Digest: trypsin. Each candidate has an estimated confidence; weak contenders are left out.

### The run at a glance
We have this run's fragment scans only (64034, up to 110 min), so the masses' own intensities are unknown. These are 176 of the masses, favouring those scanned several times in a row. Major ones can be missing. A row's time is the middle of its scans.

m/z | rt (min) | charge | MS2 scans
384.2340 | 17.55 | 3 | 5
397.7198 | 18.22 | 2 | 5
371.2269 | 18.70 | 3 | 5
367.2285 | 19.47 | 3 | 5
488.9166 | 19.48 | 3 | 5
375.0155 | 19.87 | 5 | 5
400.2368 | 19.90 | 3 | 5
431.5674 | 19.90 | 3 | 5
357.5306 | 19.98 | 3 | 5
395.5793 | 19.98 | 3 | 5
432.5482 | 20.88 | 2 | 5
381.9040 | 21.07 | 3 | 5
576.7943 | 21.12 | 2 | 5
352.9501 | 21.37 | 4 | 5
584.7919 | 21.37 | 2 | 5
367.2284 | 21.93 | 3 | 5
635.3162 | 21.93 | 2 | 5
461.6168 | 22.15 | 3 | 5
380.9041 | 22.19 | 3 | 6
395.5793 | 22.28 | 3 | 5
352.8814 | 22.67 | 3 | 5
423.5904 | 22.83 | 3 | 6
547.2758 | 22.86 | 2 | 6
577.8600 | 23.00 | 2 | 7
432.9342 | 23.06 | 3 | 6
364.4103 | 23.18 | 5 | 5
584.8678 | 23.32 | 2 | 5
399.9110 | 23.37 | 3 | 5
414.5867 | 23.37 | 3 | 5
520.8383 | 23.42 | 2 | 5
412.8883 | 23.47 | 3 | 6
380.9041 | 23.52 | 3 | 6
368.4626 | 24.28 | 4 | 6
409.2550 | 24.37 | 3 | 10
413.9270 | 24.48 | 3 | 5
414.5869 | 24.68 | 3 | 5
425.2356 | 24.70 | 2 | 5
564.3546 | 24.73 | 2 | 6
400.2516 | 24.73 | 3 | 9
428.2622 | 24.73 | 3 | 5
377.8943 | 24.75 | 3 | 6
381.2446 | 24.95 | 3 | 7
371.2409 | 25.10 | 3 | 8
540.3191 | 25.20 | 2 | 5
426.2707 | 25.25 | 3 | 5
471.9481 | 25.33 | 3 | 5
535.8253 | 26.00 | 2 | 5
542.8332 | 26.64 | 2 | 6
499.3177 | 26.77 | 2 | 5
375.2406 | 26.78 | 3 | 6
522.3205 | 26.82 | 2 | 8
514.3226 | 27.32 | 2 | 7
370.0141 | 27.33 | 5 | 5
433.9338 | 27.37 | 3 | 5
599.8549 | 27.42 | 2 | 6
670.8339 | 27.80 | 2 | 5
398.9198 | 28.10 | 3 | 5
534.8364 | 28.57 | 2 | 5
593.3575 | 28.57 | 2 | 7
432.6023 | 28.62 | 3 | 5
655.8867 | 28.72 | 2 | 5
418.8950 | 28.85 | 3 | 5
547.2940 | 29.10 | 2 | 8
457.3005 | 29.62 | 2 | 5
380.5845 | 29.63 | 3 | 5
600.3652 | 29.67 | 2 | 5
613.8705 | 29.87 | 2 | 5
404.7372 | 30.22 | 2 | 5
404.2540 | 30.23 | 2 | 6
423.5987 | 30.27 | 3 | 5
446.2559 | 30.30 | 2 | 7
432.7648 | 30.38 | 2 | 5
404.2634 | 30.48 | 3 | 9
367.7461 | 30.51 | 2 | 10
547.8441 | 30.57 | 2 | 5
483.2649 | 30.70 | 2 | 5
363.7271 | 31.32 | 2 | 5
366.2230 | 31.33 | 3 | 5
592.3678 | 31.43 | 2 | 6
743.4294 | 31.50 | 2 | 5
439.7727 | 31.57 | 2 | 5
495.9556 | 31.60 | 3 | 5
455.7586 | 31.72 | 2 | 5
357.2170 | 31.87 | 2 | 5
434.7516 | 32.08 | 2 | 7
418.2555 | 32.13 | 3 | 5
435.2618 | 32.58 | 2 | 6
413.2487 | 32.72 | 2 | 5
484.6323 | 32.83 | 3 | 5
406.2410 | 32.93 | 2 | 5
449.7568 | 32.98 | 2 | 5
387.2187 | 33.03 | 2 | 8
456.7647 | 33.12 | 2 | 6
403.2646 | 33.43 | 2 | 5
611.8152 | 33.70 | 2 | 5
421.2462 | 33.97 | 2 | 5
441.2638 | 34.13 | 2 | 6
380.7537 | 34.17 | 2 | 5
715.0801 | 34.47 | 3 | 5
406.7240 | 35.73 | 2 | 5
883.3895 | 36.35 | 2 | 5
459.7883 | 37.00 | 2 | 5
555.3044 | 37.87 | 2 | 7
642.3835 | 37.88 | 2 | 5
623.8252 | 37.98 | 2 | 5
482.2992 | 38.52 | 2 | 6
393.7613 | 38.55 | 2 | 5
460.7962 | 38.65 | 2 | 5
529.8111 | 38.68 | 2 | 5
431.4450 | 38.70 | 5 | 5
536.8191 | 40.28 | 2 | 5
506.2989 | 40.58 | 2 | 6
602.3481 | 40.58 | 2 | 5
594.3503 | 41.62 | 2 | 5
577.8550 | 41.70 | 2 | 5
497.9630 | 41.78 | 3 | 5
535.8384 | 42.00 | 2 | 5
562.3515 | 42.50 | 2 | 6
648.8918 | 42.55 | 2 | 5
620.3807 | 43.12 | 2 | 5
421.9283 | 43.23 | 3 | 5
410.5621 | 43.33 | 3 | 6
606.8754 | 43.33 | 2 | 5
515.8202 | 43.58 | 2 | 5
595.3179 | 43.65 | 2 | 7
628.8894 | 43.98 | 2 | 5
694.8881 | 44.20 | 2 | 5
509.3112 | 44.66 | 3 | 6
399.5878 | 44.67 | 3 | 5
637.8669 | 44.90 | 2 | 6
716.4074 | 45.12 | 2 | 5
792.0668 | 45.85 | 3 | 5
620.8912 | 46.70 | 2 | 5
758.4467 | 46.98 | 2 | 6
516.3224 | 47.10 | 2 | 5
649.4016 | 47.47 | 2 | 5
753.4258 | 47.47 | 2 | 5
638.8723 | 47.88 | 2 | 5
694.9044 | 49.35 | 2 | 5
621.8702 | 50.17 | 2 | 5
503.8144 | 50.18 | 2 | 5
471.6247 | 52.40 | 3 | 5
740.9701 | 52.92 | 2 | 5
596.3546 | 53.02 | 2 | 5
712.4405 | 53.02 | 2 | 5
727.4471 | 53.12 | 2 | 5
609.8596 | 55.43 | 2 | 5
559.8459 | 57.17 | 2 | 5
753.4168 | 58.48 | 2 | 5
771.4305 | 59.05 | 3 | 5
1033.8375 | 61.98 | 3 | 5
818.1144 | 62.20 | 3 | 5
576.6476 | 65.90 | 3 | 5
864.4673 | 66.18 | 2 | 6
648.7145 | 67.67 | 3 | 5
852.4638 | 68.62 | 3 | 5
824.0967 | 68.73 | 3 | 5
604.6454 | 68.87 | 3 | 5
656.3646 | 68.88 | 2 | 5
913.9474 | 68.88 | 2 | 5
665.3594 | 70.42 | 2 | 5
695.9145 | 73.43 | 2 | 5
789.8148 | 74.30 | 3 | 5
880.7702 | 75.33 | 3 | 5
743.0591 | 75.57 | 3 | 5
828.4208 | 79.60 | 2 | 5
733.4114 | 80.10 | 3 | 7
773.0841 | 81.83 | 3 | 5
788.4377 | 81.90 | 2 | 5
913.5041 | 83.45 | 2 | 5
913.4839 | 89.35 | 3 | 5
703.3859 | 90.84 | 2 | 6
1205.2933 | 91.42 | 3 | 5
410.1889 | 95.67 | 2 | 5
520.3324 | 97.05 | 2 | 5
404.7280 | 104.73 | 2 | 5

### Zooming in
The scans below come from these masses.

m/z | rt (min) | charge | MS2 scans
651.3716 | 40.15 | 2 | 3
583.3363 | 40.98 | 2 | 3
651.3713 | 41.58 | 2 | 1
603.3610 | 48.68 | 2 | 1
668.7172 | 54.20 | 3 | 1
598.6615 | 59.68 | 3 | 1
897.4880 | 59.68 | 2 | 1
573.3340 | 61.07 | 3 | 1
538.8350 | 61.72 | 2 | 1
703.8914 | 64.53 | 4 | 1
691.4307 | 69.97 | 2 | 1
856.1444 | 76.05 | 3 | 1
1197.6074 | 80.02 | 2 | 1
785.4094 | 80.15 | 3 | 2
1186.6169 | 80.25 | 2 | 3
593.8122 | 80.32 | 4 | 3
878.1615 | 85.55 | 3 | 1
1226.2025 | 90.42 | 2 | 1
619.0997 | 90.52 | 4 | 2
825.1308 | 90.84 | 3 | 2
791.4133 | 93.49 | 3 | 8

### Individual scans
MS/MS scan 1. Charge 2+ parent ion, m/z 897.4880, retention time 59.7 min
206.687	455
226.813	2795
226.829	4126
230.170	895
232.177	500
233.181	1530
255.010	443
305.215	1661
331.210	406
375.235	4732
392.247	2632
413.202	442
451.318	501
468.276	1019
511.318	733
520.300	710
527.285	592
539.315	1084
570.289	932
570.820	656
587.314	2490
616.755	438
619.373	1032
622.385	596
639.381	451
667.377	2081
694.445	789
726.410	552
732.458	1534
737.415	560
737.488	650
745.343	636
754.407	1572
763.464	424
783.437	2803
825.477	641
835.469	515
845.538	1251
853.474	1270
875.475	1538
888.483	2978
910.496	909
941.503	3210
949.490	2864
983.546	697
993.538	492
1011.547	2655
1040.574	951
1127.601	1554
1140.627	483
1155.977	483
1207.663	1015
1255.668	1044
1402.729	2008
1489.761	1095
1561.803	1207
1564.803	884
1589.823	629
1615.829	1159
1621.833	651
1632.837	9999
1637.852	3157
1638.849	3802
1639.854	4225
Peaks accounted for: 305.22 (cleaved tag), 375.24 (y3), 392.25 (b1), 413.20 (internal-VPDT), 511.32 (a2), 539.32 (b2), 570.29 (y5-NH3), 587.31 (y5), 639.38 (a3), 667.38 (b3), 726.41 (a4), 754.41 (b4), 783.44 (y7), 825.48 (a5), 835.47 (b5-H2O), 853.47 (b5), 888.48 (precursor-H2O 2+), 910.50 (b6), 941.50 (y9), 983.55 (a7), 993.54 (b7-H2O), 1011.55 (b7), 1040.57 (y10), 1127.60 (y11), 1207.66 (b9), 1255.67 (y12), 1402.73 (y13)
Call: (+304.21)-SFQSVGTPVPDTVR - confident, 99%

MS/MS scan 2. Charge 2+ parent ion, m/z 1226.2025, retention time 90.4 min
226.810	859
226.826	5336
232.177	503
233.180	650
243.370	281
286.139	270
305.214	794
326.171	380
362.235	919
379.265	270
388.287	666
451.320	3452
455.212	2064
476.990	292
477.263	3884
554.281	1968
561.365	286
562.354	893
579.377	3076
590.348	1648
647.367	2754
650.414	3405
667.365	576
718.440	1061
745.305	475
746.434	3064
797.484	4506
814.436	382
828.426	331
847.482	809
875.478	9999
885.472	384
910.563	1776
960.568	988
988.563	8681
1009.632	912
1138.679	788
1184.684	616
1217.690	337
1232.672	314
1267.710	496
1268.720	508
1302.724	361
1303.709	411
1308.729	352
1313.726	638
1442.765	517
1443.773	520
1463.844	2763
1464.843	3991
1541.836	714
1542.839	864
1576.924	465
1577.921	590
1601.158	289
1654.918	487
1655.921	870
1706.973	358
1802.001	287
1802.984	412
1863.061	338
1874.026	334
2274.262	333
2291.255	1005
Peaks accounted for: 286.14 (internal-DLG), 305.21 (cleaved tag), 326.17 (internal-PVE), 362.24 (b1), 451.32 (y1), 455.21 (internal-PVEE), 477.26 (b2), 554.28 (internal-PVEEV), 561.37 (y2-H2O), 562.35 (a3), 579.38 (y2), 590.35 (b3), 647.37 (b4), 650.41 (y3), 667.37 (internal-PVEEVI), 718.44 (a5), 746.43 (b5), 797.48 (y4), 847.48 (a6), 875.48 (b6), 910.56 (y5), 960.57 (a7), 988.56 (b7), 1009.63 (y6), 1138.68 (y7), 1184.68 (b9), 1217.69 (precursor-NH3 2+), 1267.71 (y8), 1268.72 (y8 isotope), 1313.73 (b10), 1442.77 (b11), 1443.77 (b11 isotope), 1463.84 (y10), 1464.84 (y10 isotope), 1541.84 (b12), 1542.84 (b12 isotope), 1576.92 (y11), 1577.92 (y11 isotope), 1654.92 (b13), 1655.92 (b13 isotope), 1802.00 (b14)
Call: (+304.21)-GDLGVEIPVEEVIFAQK(+304.21) - confident, 99%

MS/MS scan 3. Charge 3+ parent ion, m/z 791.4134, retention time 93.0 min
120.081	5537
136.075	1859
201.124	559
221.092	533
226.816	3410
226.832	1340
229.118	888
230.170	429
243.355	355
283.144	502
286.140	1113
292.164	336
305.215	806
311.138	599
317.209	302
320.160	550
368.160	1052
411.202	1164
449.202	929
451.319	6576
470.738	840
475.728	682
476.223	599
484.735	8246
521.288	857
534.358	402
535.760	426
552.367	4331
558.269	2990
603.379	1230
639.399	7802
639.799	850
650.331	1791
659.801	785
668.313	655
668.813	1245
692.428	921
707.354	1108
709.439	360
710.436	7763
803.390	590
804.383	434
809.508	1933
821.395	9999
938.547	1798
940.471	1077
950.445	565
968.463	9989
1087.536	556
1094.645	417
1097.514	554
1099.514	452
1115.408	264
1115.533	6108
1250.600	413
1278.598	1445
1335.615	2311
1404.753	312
Peaks accounted for: 120.08 (F immonium), 136.08 (Y immonium), 201.12 (internal-VE-CO), 221.09 (internal-YG), 229.12 (internal-VE), 283.14 (internal-FY-CO), 286.14 (internal-GVE), 305.22 (cleaved tag), 311.14 (internal-FY), 320.16 (internal-YGV), 368.16 (internal-FYG), 449.20 (internal-YGVE), 451.32 (y1), 521.29 (b2), 534.36 (y2-H2O), 552.37 (y2), 639.40 (y3), 650.33 (b3), 692.43 (y4-H2O), 707.35 (b4), 710.44 (y4), 803.39 (b5-H2O), 809.51 (y5), 821.40 (b5), 938.55 (y6), 940.47 (a6), 950.45 (b6-H2O), 968.46 (b6), 1087.54 (a7), 1094.65 (y8), 1097.51 (b7-H2O), 1115.53 (b7), 1250.60 (a8), 1278.60 (b8), 1335.62 (b9)
Call: (+304.21)-SEEGNFFYGVEVASTK(+304.21) - confident, 99%

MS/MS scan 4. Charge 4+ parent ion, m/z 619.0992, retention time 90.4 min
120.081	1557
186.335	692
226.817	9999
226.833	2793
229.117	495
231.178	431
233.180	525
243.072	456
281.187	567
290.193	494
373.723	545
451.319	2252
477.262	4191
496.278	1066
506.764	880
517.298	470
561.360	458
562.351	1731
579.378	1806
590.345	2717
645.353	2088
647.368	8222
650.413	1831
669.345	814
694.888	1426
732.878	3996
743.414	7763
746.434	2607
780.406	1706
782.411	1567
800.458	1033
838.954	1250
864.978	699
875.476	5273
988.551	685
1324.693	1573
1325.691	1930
Relative to scan 2, the neutral mass is about 21.98 Da heavier. The peaks in common include scan 2's b2, b3, b4, b5, b6, y1, y2 and y3.
Peaks accounted for: 120.08 (F immonium), 229.12 (internal-DL), 290.19 (y2 2+), 451.32 (y1), 477.26 (b2), 562.35 (a3), 579.38 (y2), 590.35 (b3), 645.35 (y8 2+), 647.37 (b4), 650.41 (y3), 694.89 (y9 2+), 743.41 (y10 2+), 746.43 (b5), 875.48 (b6)
Call: (+304.21)-GDLGVEIPVEEVIFAQK(+304.21) and a sodium ion in place of a proton (+21.982 Da), position not fixed by the fragments - fairly confident, 90%

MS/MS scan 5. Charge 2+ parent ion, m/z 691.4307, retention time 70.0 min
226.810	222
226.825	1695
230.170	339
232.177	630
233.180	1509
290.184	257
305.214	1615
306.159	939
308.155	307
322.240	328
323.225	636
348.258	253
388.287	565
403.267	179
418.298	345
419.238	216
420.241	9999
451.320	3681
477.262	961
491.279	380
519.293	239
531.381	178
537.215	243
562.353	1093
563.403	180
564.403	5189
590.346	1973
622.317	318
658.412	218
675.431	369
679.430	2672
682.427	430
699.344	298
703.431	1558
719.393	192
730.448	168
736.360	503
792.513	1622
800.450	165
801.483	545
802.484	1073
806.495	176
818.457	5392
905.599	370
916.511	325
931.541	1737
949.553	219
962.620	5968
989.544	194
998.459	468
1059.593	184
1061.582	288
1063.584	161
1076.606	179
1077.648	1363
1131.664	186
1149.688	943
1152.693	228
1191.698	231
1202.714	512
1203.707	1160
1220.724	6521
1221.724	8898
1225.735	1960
Peaks accounted for: 305.21 (cleaved tag), 420.24 (b1), 451.32 (y1), 477.26 (b2), 562.35 (a3), 564.40 (y2), 590.35 (b3), 675.43 (a4), 679.43 (y3), 682.43 (precursor-H2O 2+), 703.43 (b4), 792.51 (y4), 800.45 (b5-H2O), 818.46 (b5), 905.60 (y5), 931.54 (b6), 962.62 (y6)
Call: (+304.21)-N(+0.98)GIIDLK(+304.21) - confident, 99%

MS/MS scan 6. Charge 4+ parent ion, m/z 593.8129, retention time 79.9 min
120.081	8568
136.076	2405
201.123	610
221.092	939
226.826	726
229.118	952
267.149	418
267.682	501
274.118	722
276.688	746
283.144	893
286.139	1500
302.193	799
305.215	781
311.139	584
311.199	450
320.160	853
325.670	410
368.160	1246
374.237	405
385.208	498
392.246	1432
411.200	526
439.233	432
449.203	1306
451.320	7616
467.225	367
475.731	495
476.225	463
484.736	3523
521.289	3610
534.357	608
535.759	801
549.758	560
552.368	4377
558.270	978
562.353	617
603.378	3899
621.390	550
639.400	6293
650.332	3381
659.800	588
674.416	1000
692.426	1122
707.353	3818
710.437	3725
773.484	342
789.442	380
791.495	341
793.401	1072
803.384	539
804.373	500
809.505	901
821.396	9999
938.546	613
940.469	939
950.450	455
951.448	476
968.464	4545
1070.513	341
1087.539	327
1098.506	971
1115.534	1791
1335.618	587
The same neutral mass as scan 3, in a different charge state, but 13 min earlier. Recurring here: that scan's b7, b9, y1, y2, y3, y4, y5 and y6.
Peaks accounted for: 120.08 (F immonium), 136.08 (Y immonium), 201.12 (internal-VE-CO), 221.09 (internal-YG), 229.12 (internal-VE), 267.68 (y2-H2O 2+), 276.69 (y2 2+), 283.14 (internal-FY-CO), 286.14 (internal-GVE), 305.22 (cleaved tag), 311.14 (internal-FY), 311.20 (y3-H2O 2+), 320.16 (internal-YGV), 368.16 (internal-FYG), 385.21 (internal-GVEV), 392.25 (b1), 449.20 (internal-YGVE), 451.32 (y1), 521.29 (b2), 534.36 (y2-H2O), 552.37 (y2), 621.39 (y3-H2O), 639.40 (y3), 650.33 (b3), 692.43 (y4-H2O), 707.35 (b4), 710.44 (y4), 791.50 (y5-H2O), 793.40 (a5), 803.38 (b5-H2O), 804.37 (b5-NH3), 809.51 (y5), 821.40 (b5), 938.55 (y6), 940.47 (a6), 950.45 (b6-H2O), 951.45 (b6-H2O isotope), 968.46 (b6), 1087.54 (a7), 1098.51 (b7-NH3), 1115.53 (b7), 1335.62 (b9)
Call: (+304.21)-SEEGNFFYGVEVASTK(+304.21) - confident, 99%

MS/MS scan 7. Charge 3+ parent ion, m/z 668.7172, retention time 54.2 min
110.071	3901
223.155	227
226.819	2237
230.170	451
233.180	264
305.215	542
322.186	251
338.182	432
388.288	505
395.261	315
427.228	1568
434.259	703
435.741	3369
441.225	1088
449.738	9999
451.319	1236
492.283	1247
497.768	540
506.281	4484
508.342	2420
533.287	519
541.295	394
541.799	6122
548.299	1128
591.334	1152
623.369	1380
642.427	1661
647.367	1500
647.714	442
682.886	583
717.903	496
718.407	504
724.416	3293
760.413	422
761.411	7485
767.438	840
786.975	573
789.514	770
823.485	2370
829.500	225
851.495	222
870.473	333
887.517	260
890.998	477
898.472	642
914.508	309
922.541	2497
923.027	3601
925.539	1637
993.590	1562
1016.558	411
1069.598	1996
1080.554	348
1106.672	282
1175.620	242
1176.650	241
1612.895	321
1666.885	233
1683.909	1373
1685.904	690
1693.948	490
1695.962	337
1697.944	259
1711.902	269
Peaks accounted for: 110.07 (H immonium), 305.22 (cleaved tag), 322.19 (internal-HLA), 434.26 (b1), 441.23 (b5-NH3 2+), 449.74 (b5 2+), 451.32 (y1), 497.77 (b6-NH3 2+), 506.28 (b6 2+), 508.34 (y2), 533.29 (b7-NH3 2+), 541.80 (b7 2+), 548.30 (b2), 591.33 (b8 2+), 623.37 (y3), 647.37 (b3), 724.42 (y4), 761.41 (b4), 823.49 (y5), 870.47 (a5), 898.47 (b5), 993.59 (y7), 1106.67 (y8)
Call: (+304.21)-ENVNHLAVVTDGK(+304.21) - confident, 99%

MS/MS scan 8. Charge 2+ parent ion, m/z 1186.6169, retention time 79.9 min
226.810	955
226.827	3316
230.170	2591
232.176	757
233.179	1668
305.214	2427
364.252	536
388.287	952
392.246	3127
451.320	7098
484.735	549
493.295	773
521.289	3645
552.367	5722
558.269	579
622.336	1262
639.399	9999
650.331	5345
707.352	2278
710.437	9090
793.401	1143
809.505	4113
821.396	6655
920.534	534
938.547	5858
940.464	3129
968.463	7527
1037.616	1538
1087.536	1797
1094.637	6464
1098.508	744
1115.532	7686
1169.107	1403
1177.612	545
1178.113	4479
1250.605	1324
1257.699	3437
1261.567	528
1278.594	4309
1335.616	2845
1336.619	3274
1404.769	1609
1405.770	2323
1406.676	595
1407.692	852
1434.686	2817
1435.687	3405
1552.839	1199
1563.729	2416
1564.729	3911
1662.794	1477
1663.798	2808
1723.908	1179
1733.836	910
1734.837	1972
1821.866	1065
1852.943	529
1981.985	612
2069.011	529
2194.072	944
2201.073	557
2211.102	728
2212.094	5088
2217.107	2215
The same neutral mass as scan 3, at another charge, but 13 min earlier. Recurring here: scan 3's b9, y1, y2, y3, y4, y5, y6 and y8.
Peaks accounted for: 305.21 (cleaved tag), 364.25 (a1), 392.25 (b1), 451.32 (y1), 493.30 (a2), 521.29 (b2), 552.37 (y2), 622.34 (a3), 639.40 (y3), 650.33 (b3), 707.35 (b4), 710.44 (y4), 793.40 (a5), 809.51 (y5), 821.40 (b5), 920.53 (y6-H2O), 938.55 (y6), 940.46 (a6), 968.46 (b6), 1037.62 (y7), 1087.54 (a7), 1094.64 (y8), 1098.51 (b7-NH3), 1115.53 (b7), 1177.61 (precursor-H2O 2+), 1178.11 (precursor-NH3 2+), 1250.61 (a8), 1257.70 (y9), 1261.57 (b8-NH3), 1278.59 (b8), 1335.62 (b9), 1336.62 (b9 isotope), 1404.77 (y10), 1405.77 (y10 isotope), 1434.69 (b10), 1435.69 (b10 isotope), 1563.73 (b11), 1564.73 (b11 isotope), 1662.79 (b12), 1663.80 (b12 isotope), 1733.84 (b13)
Call: (+304.21)-SEEGNFFYGVEVASTK(+304.21) - confident, 99%

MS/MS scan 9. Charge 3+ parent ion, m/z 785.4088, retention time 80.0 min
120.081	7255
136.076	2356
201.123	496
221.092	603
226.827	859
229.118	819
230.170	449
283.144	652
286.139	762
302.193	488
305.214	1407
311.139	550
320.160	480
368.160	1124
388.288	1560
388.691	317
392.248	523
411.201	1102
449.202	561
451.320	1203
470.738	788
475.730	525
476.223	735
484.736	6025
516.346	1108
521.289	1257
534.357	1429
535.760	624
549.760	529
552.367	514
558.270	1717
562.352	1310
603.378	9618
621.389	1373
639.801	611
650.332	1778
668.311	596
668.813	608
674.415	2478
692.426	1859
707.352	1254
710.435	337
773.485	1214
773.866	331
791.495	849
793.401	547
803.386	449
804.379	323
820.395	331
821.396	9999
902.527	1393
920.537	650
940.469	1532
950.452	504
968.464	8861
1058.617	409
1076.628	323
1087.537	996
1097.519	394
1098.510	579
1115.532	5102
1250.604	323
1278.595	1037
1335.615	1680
Peaks accounted for: none
Call: not identified

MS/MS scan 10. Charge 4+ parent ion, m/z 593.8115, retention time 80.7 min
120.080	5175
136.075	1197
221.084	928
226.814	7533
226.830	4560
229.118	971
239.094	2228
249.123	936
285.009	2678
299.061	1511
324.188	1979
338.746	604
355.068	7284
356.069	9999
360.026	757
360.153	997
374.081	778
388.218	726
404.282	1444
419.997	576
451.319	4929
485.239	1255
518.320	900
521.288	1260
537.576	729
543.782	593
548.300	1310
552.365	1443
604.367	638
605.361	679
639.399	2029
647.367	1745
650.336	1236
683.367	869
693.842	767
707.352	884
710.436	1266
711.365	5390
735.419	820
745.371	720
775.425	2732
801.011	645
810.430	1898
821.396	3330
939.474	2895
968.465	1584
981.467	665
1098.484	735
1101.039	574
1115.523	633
Same neutral mass as scan 3, at another charge, but 12 min earlier. Shared peaks include that scan's b4, b5, b6, b7, y1, y2, y3 and y4.
Peaks accounted for: 120.08 (F immonium), 136.08 (Y immonium), 451.32 (y1), 521.29 (b2), 552.37 (y2), 639.40 (y3), 650.34 (b3), 707.35 (b4), 710.44 (y4), 821.40 (b5), 968.47 (b6), 1115.52 (b7)
Call: (+304.21)-SEEGNFFYGVEVASTK(+304.21) - confident, 99%

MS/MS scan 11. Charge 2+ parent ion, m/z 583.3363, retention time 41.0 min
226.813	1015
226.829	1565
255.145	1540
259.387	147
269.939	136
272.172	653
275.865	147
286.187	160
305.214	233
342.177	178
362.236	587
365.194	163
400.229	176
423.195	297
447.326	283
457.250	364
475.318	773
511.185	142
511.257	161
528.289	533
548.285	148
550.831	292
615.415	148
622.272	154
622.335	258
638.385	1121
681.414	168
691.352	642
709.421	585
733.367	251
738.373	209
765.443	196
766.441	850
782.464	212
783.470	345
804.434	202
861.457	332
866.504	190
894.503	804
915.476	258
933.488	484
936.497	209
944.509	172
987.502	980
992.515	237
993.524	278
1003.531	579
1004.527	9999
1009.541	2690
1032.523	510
Peaks accounted for: 255.15 (y2-NH3), 272.17 (y2), 305.21 (cleaved tag), 362.24 (b1), 400.23 (y3), 447.33 (a2), 457.25 (y4), 475.32 (b2), 511.26 (y5-NH3), 528.29 (y5), 638.39 (b3), 691.35 (y6), 709.42 (b4), 766.44 (b5), 804.43 (y7), 866.50 (a6), 894.50 (b6)
Call: (+304.21)-GIYAGQPR - confident, 99%

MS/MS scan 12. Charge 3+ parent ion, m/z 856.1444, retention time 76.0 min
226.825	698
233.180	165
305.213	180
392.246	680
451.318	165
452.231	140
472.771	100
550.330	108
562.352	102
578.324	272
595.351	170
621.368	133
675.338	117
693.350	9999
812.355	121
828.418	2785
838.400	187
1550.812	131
Peaks accounted for: 305.21 (cleaved tag), 451.32 (y1), 562.35 (b3)
Call: (+304.21)-ASVIDTATN(+0.98)AAPGTILEANK(+304.21) - doubtful, 20% or (+304.21)-SIDTAAAYK(+304.21)NEEGVGK(+304.21) isolated at M+1 - doubtful, 15% or (+304.21)-ASVIDTATNAAPGTILEAN(+0.98)K(+304.21) - doubtful, 5% or something else - tentative, 60%

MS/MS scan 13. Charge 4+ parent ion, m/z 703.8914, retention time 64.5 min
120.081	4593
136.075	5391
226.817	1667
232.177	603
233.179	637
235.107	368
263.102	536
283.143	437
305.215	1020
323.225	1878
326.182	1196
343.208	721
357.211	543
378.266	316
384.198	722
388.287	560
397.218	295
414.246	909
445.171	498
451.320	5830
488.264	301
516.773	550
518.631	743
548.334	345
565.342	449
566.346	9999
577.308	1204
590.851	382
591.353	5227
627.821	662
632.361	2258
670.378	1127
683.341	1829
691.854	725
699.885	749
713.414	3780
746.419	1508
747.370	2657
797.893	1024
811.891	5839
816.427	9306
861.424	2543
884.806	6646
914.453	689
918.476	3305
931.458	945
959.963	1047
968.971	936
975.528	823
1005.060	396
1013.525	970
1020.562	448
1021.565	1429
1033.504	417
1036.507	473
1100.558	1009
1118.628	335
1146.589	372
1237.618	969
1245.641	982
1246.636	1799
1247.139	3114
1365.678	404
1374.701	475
Peaks accounted for: 136.08 (Y immonium), 305.22 (cleaved tag), 326.18 (y3-NH3), 343.21 (y3), 378.27 (a1), 397.22 (y4-NH3), 414.25 (y4), 518.63 (b8 3+), 577.31 (y5), 591.35 (b5 2+), 632.36 (b11 3+), 670.38 (b12 3+), 816.43 (y14 2+), 918.48 (y8), 1005.06 (b12 2+), 1033.50 (y9), 1118.63 (b14 2+), 1146.59 (y10), 1374.70 (y12)
Call: (+304.21)-TK(+304.21)VEDTRDLLDNVQYAPAR - confident, 99%

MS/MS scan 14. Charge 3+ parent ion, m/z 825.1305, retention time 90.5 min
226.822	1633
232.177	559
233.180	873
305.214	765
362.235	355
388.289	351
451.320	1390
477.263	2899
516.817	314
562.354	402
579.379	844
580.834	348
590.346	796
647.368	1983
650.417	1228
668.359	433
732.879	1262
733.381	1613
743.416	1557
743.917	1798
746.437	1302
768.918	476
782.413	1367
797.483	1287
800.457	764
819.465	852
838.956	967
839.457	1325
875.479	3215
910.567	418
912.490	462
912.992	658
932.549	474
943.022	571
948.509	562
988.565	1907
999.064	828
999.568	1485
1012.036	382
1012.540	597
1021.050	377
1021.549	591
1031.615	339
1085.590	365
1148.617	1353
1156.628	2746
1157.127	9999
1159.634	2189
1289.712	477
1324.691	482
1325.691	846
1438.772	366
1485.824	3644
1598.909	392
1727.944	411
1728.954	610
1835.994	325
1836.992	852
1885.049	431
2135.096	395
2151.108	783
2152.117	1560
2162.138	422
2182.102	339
The same neutral mass and time as scan 4, whose b2, b3, b4, b5, b6, y2, y3 and y10 2+ recur. So this is probably the same peptide, though this scan can't settle it alone.
Peaks accounted for: none
Call: no peptide assigned

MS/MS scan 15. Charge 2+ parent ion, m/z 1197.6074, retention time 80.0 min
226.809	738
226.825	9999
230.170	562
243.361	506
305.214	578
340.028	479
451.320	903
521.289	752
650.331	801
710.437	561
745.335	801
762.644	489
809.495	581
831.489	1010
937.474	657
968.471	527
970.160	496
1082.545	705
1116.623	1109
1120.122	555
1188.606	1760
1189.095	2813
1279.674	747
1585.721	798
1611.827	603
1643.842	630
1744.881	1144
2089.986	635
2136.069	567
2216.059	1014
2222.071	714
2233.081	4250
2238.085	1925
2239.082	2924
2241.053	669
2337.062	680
Relative to scan 6, the neutral mass is about 21.98 Da heavier. Recurring here: scan 6's b2, b3, b6, y1, y4 and y5.
Peaks accounted for: 305.21 (cleaved tag), 451.32 (y1), 521.29 (b2), 650.33 (b3), 710.44 (y4), 809.50 (y5), 937.47 (y14 2+), 968.47 (b6), 1116.62 (y8), 1188.61 (precursor-H2O 2+), 1189.10 (precursor-NH3 2+), 1279.67 (y9), 1585.72 (b11), 1744.88 (y13)
Call: (+304.21)-SEEGNFFYGVEVASTK(+304.21) and a sodium ion in place of a proton (+21.982 Da), position not fixed by the fragments - fairly confident, 90%

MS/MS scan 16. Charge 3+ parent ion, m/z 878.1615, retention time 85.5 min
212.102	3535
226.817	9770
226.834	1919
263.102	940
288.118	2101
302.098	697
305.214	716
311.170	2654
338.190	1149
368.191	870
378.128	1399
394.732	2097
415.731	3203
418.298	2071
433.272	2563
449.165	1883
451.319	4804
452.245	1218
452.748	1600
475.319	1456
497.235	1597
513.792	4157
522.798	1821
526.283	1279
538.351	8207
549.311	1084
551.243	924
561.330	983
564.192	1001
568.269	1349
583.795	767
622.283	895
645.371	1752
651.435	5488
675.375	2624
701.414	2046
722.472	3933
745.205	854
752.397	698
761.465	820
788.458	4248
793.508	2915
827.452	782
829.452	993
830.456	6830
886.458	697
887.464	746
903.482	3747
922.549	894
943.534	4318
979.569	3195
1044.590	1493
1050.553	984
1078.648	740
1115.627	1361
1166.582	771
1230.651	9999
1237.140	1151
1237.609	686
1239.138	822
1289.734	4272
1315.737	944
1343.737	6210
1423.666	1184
Peaks accounted for: 212.10 (internal-PN), 288.12 (internal-TAD), 305.21 (cleaved tag), 311.17 (internal-PNV), 368.19 (internal-PNVG), 418.30 (b1), 451.32 (y1), 475.32 (b2), 497.24 (internal-PNVGE), 538.35 (y2), 568.27 (internal-PNVGEA), 645.37 (y10 2+), 651.44 (y3), 701.41 (b4), 722.47 (y4), 793.51 (y5), 830.46 (b5), 922.55 (y6), 943.53 (b6), 979.57 (y7), 1044.59 (b7), 1078.65 (y8), 1115.63 (b8), 1230.65 (b9), 1289.73 (y10), 1315.74 (a10), 1343.74 (b10)
Call: (+304.21)-LGPEEITADIPNVGEAALSK(+304.21) - confident, 99%

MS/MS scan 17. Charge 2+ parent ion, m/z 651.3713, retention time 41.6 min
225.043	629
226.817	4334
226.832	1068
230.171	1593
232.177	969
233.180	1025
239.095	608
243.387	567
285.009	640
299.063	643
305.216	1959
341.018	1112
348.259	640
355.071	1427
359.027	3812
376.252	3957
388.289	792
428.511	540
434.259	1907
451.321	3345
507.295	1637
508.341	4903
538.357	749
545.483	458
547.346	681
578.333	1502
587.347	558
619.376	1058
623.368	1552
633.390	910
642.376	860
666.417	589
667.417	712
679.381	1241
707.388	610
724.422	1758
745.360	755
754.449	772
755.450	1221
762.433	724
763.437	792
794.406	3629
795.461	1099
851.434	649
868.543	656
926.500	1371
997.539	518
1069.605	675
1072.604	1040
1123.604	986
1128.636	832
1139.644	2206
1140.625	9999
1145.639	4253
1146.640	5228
Peaks accounted for: 305.22 (cleaved tag), 348.26 (a1), 376.25 (b1), 451.32 (y1), 507.30 (b2), 508.34 (y2), 578.33 (b3), 623.37 (y3), 642.38 (precursor-H2O 2+), 679.38 (b4), 707.39 (y4-NH3), 724.42 (y4), 794.41 (b5), 795.46 (y5), 851.43 (b6), 926.50 (y6)
Call: (+304.21)-AMATN(+0.98)GK(+304.21) - confident, 99%

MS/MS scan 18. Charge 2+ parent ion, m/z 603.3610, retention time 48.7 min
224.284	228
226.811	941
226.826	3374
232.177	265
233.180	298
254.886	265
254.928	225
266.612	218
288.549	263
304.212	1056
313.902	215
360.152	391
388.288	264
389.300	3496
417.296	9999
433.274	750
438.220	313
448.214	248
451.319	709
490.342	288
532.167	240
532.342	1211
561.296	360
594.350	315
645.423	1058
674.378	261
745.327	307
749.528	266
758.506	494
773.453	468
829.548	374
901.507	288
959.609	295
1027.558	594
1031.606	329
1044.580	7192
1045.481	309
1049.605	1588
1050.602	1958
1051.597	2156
Peaks accounted for: 360.15 (y3-NH3), 433.27 (b1), 448.21 (y4), 532.34 (b2), 561.30 (y5), 594.35 (precursor-H2O 2+), 645.42 (b3), 674.38 (y6), 758.51 (b4), 773.45 (y7), 829.55 (b5), 1031.61 (b7)
Call: (+304.21)-QVILASDR - fairly confident, 90%

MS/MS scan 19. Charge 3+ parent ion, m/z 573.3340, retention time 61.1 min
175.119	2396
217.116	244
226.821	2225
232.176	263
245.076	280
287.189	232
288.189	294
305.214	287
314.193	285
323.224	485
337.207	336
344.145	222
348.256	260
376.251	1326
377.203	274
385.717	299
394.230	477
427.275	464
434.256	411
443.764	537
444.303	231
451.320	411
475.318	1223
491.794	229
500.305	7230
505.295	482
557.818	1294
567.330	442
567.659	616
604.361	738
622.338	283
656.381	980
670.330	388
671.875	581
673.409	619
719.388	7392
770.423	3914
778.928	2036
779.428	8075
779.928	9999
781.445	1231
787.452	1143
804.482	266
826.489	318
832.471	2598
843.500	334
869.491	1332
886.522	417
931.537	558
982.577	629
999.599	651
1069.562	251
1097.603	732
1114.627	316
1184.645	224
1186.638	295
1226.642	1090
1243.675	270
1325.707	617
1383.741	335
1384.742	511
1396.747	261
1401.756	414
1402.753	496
Peaks accounted for: 175.12 (y1), 245.08 (internal-ED), 305.21 (cleaved tag), 314.19 (y2-NH3), 337.21 (y5 2+), 344.15 (internal-VED), 348.26 (a1), 376.25 (b1), 385.72 (y6-NH3 2+), 394.23 (y6 2+), 427.28 (y3-NH3), 443.76 (y7 2+), 444.30 (y3), 475.32 (b2), 491.79 (y8-NH3 2+), 500.31 (y8 2+), 557.82 (y9 2+), 567.33 (precursor-H2O 3+), 567.66 (precursor-NH3 3+), 604.36 (b3), 622.34 (y10 2+), 656.38 (y5-NH3), 671.88 (y11 2+), 673.41 (y5), 719.39 (b4), 770.42 (y6-NH3), 787.45 (y6), 804.48 (a5), 832.47 (b5), 869.49 (y7-NH3), 886.52 (y7), 931.54 (b6), 982.58 (y8-NH3), 999.60 (y8), 1097.60 (y9-NH3), 1114.63 (y9), 1226.64 (y10-NH3), 1243.68 (y10), 1325.71 (y11-NH3)
Call: (+304.21)-AVEDLVNTQIRR - confident, 99%

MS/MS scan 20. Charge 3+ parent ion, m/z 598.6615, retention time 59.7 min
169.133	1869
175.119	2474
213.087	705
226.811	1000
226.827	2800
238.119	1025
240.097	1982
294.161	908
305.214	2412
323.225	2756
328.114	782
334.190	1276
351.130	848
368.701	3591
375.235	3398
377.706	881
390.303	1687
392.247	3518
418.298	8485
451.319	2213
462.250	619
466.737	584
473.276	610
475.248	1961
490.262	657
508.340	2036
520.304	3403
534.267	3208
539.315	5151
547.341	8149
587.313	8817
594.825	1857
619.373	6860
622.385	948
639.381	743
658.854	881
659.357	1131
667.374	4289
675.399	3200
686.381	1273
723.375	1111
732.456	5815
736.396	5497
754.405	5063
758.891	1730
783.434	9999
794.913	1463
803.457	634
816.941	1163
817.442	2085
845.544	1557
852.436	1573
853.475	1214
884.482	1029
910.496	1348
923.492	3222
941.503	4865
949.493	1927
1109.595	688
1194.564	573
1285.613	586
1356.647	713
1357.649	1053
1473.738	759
Same neutral mass as scan 1, at another charge and at about the same time. Recurring here: that scan's b3, b4, b5, b6, y3, y5, y7 and y9.
Peaks accounted for: 175.12 (y1), 213.09 (internal-PD), 294.16 (y5 2+), 305.21 (cleaved tag), 375.24 (y3), 392.25 (b1), 462.25 (y9-H2O 2+), 490.26 (y4), 539.32 (b2), 587.31 (y5), 639.38 (a3), 667.37 (b3), 686.38 (y6), 736.40 (b4-H2O), 754.41 (b4), 783.43 (y7), 853.48 (b5), 884.48 (y8), 910.50 (b6), 923.49 (y9-H2O), 941.50 (y9), 1109.60 (y11-H2O)
Call: (+304.21)-SFQSVGTPVPDTVR - confident, 99%
Looks chimeric with: (+304.21)-SQVLLPDDNGK(+304.21) (3+), giving 451.32 (y1), 508.34 (y2), 520.30 (b2), 619.37 (b3), 622.39 (y3), 732.46 (b4), 845.54 (b5), 852.44 (y5), 949.49 (y6)

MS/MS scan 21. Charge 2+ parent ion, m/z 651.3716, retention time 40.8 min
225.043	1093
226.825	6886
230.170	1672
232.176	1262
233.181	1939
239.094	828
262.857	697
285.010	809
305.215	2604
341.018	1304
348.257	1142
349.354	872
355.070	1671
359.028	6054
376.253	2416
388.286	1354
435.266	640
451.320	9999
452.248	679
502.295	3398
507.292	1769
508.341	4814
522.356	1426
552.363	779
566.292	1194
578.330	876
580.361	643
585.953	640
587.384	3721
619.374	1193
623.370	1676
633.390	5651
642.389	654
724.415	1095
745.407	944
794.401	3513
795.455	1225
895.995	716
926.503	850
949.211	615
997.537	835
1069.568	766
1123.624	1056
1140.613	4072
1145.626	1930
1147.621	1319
Same precursor as scan 17. Recurring here: scan 17's b3, b5, y1, y2, y3, y4, y5 and y6.
Peaks accounted for: 305.22 (cleaved tag), 348.26 (a1), 376.25 (b1), 451.32 (y1), 507.29 (b2), 508.34 (y2), 578.33 (b3), 623.37 (y3), 724.42 (y4), 794.40 (b5), 795.46 (y5), 926.50 (y6)
Call: (+304.21)-AMATN(+0.98)GK(+304.21) - confident, 99%

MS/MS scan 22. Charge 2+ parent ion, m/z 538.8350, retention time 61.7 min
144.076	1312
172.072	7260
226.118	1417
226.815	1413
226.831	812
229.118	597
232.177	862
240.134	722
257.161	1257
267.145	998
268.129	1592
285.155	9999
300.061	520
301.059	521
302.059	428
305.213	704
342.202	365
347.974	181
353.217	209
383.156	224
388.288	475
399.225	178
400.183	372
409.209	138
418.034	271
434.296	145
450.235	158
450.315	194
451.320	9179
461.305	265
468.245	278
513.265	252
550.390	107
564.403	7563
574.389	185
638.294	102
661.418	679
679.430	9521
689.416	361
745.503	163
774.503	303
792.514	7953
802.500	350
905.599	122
Relative to scan 5, the neutral mass is about 305.19 Da lighter. Shared peaks include that scan's y1, y2, y3, y4 and y5. Shifted by that mass: that scan's b2 to 172.07, b3 to 285.16, b5 to 513.27.
Peaks accounted for: 144.08 (a2), 172.07 (b2), 229.12 (internal-ID), 257.16 (a3), 267.15 (b3-H2O), 268.13 (b3-NH3), 285.16 (b3), 305.21 (cleaved tag), 342.20 (internal-IID), 399.23 (internal-GIID), 434.30 (y1-NH3), 451.32 (y1), 513.27 (b5), 564.40 (y2), 661.42 (y3-H2O), 679.43 (y3), 774.50 (y4-H2O), 792.51 (y4), 905.60 (y5)
Call: NGIIDLK(+304.21) - confident, 98%

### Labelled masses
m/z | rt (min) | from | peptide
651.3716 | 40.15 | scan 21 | (+304.21)-AMATN(+0.98)GK(+304.21)
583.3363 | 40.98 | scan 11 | (+304.21)-GIYAGQPR
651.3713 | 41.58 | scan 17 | (+304.21)-AMATN(+0.98)GK(+304.21)
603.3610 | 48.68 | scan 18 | (+304.21)-QVILASDR
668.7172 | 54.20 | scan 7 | (+304.21)-ENVNHLAVVTDGK(+304.21)
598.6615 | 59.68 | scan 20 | (+304.21)-SFQSVGTPVPDTVR
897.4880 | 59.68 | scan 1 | (+304.21)-SFQSVGTPVPDTVR
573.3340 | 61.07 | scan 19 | (+304.21)-AVEDLVNTQIRR
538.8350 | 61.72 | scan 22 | NGIIDLK(+304.21)
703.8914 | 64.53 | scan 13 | (+304.21)-TK(+304.21)VEDTRDLLDNVQYAPAR
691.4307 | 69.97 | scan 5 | (+304.21)-N(+0.98)GIIDLK(+304.21)
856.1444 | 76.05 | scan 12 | (+304.21)-ASVIDTATN(+0.98)AAPGTILEANK(+304.21) (only a guess)
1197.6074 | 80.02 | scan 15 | (+304.21)-SEEGNFFYGVEVASTK(+304.21) and a sodium ion in place of a proton (+21.982 Da), position not fixed by the fragments
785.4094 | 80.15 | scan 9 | no label
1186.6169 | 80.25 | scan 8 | (+304.21)-SEEGNFFYGVEVASTK(+304.21)
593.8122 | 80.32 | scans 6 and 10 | (+304.21)-SEEGNFFYGVEVASTK(+304.21)
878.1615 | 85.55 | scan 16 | (+304.21)-LGPEEITADIPNVGEAALSK(+304.21)
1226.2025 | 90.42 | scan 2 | (+304.21)-GDLGVEIPVEEVIFAQK(+304.21)
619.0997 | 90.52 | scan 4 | (+304.21)-GDLGVEIPVEEVIFAQK(+304.21) + a sodium ion in place of a proton (+21.982 Da) (site open)
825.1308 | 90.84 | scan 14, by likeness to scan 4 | (+304.21)-GDLGVEIPVEEVIFAQK(+304.21) plus a sodium ion in place of a proton (+21.982 Da), site not determined
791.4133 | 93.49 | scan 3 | (+304.21)-SEEGNFFYGVEVASTK(+304.21)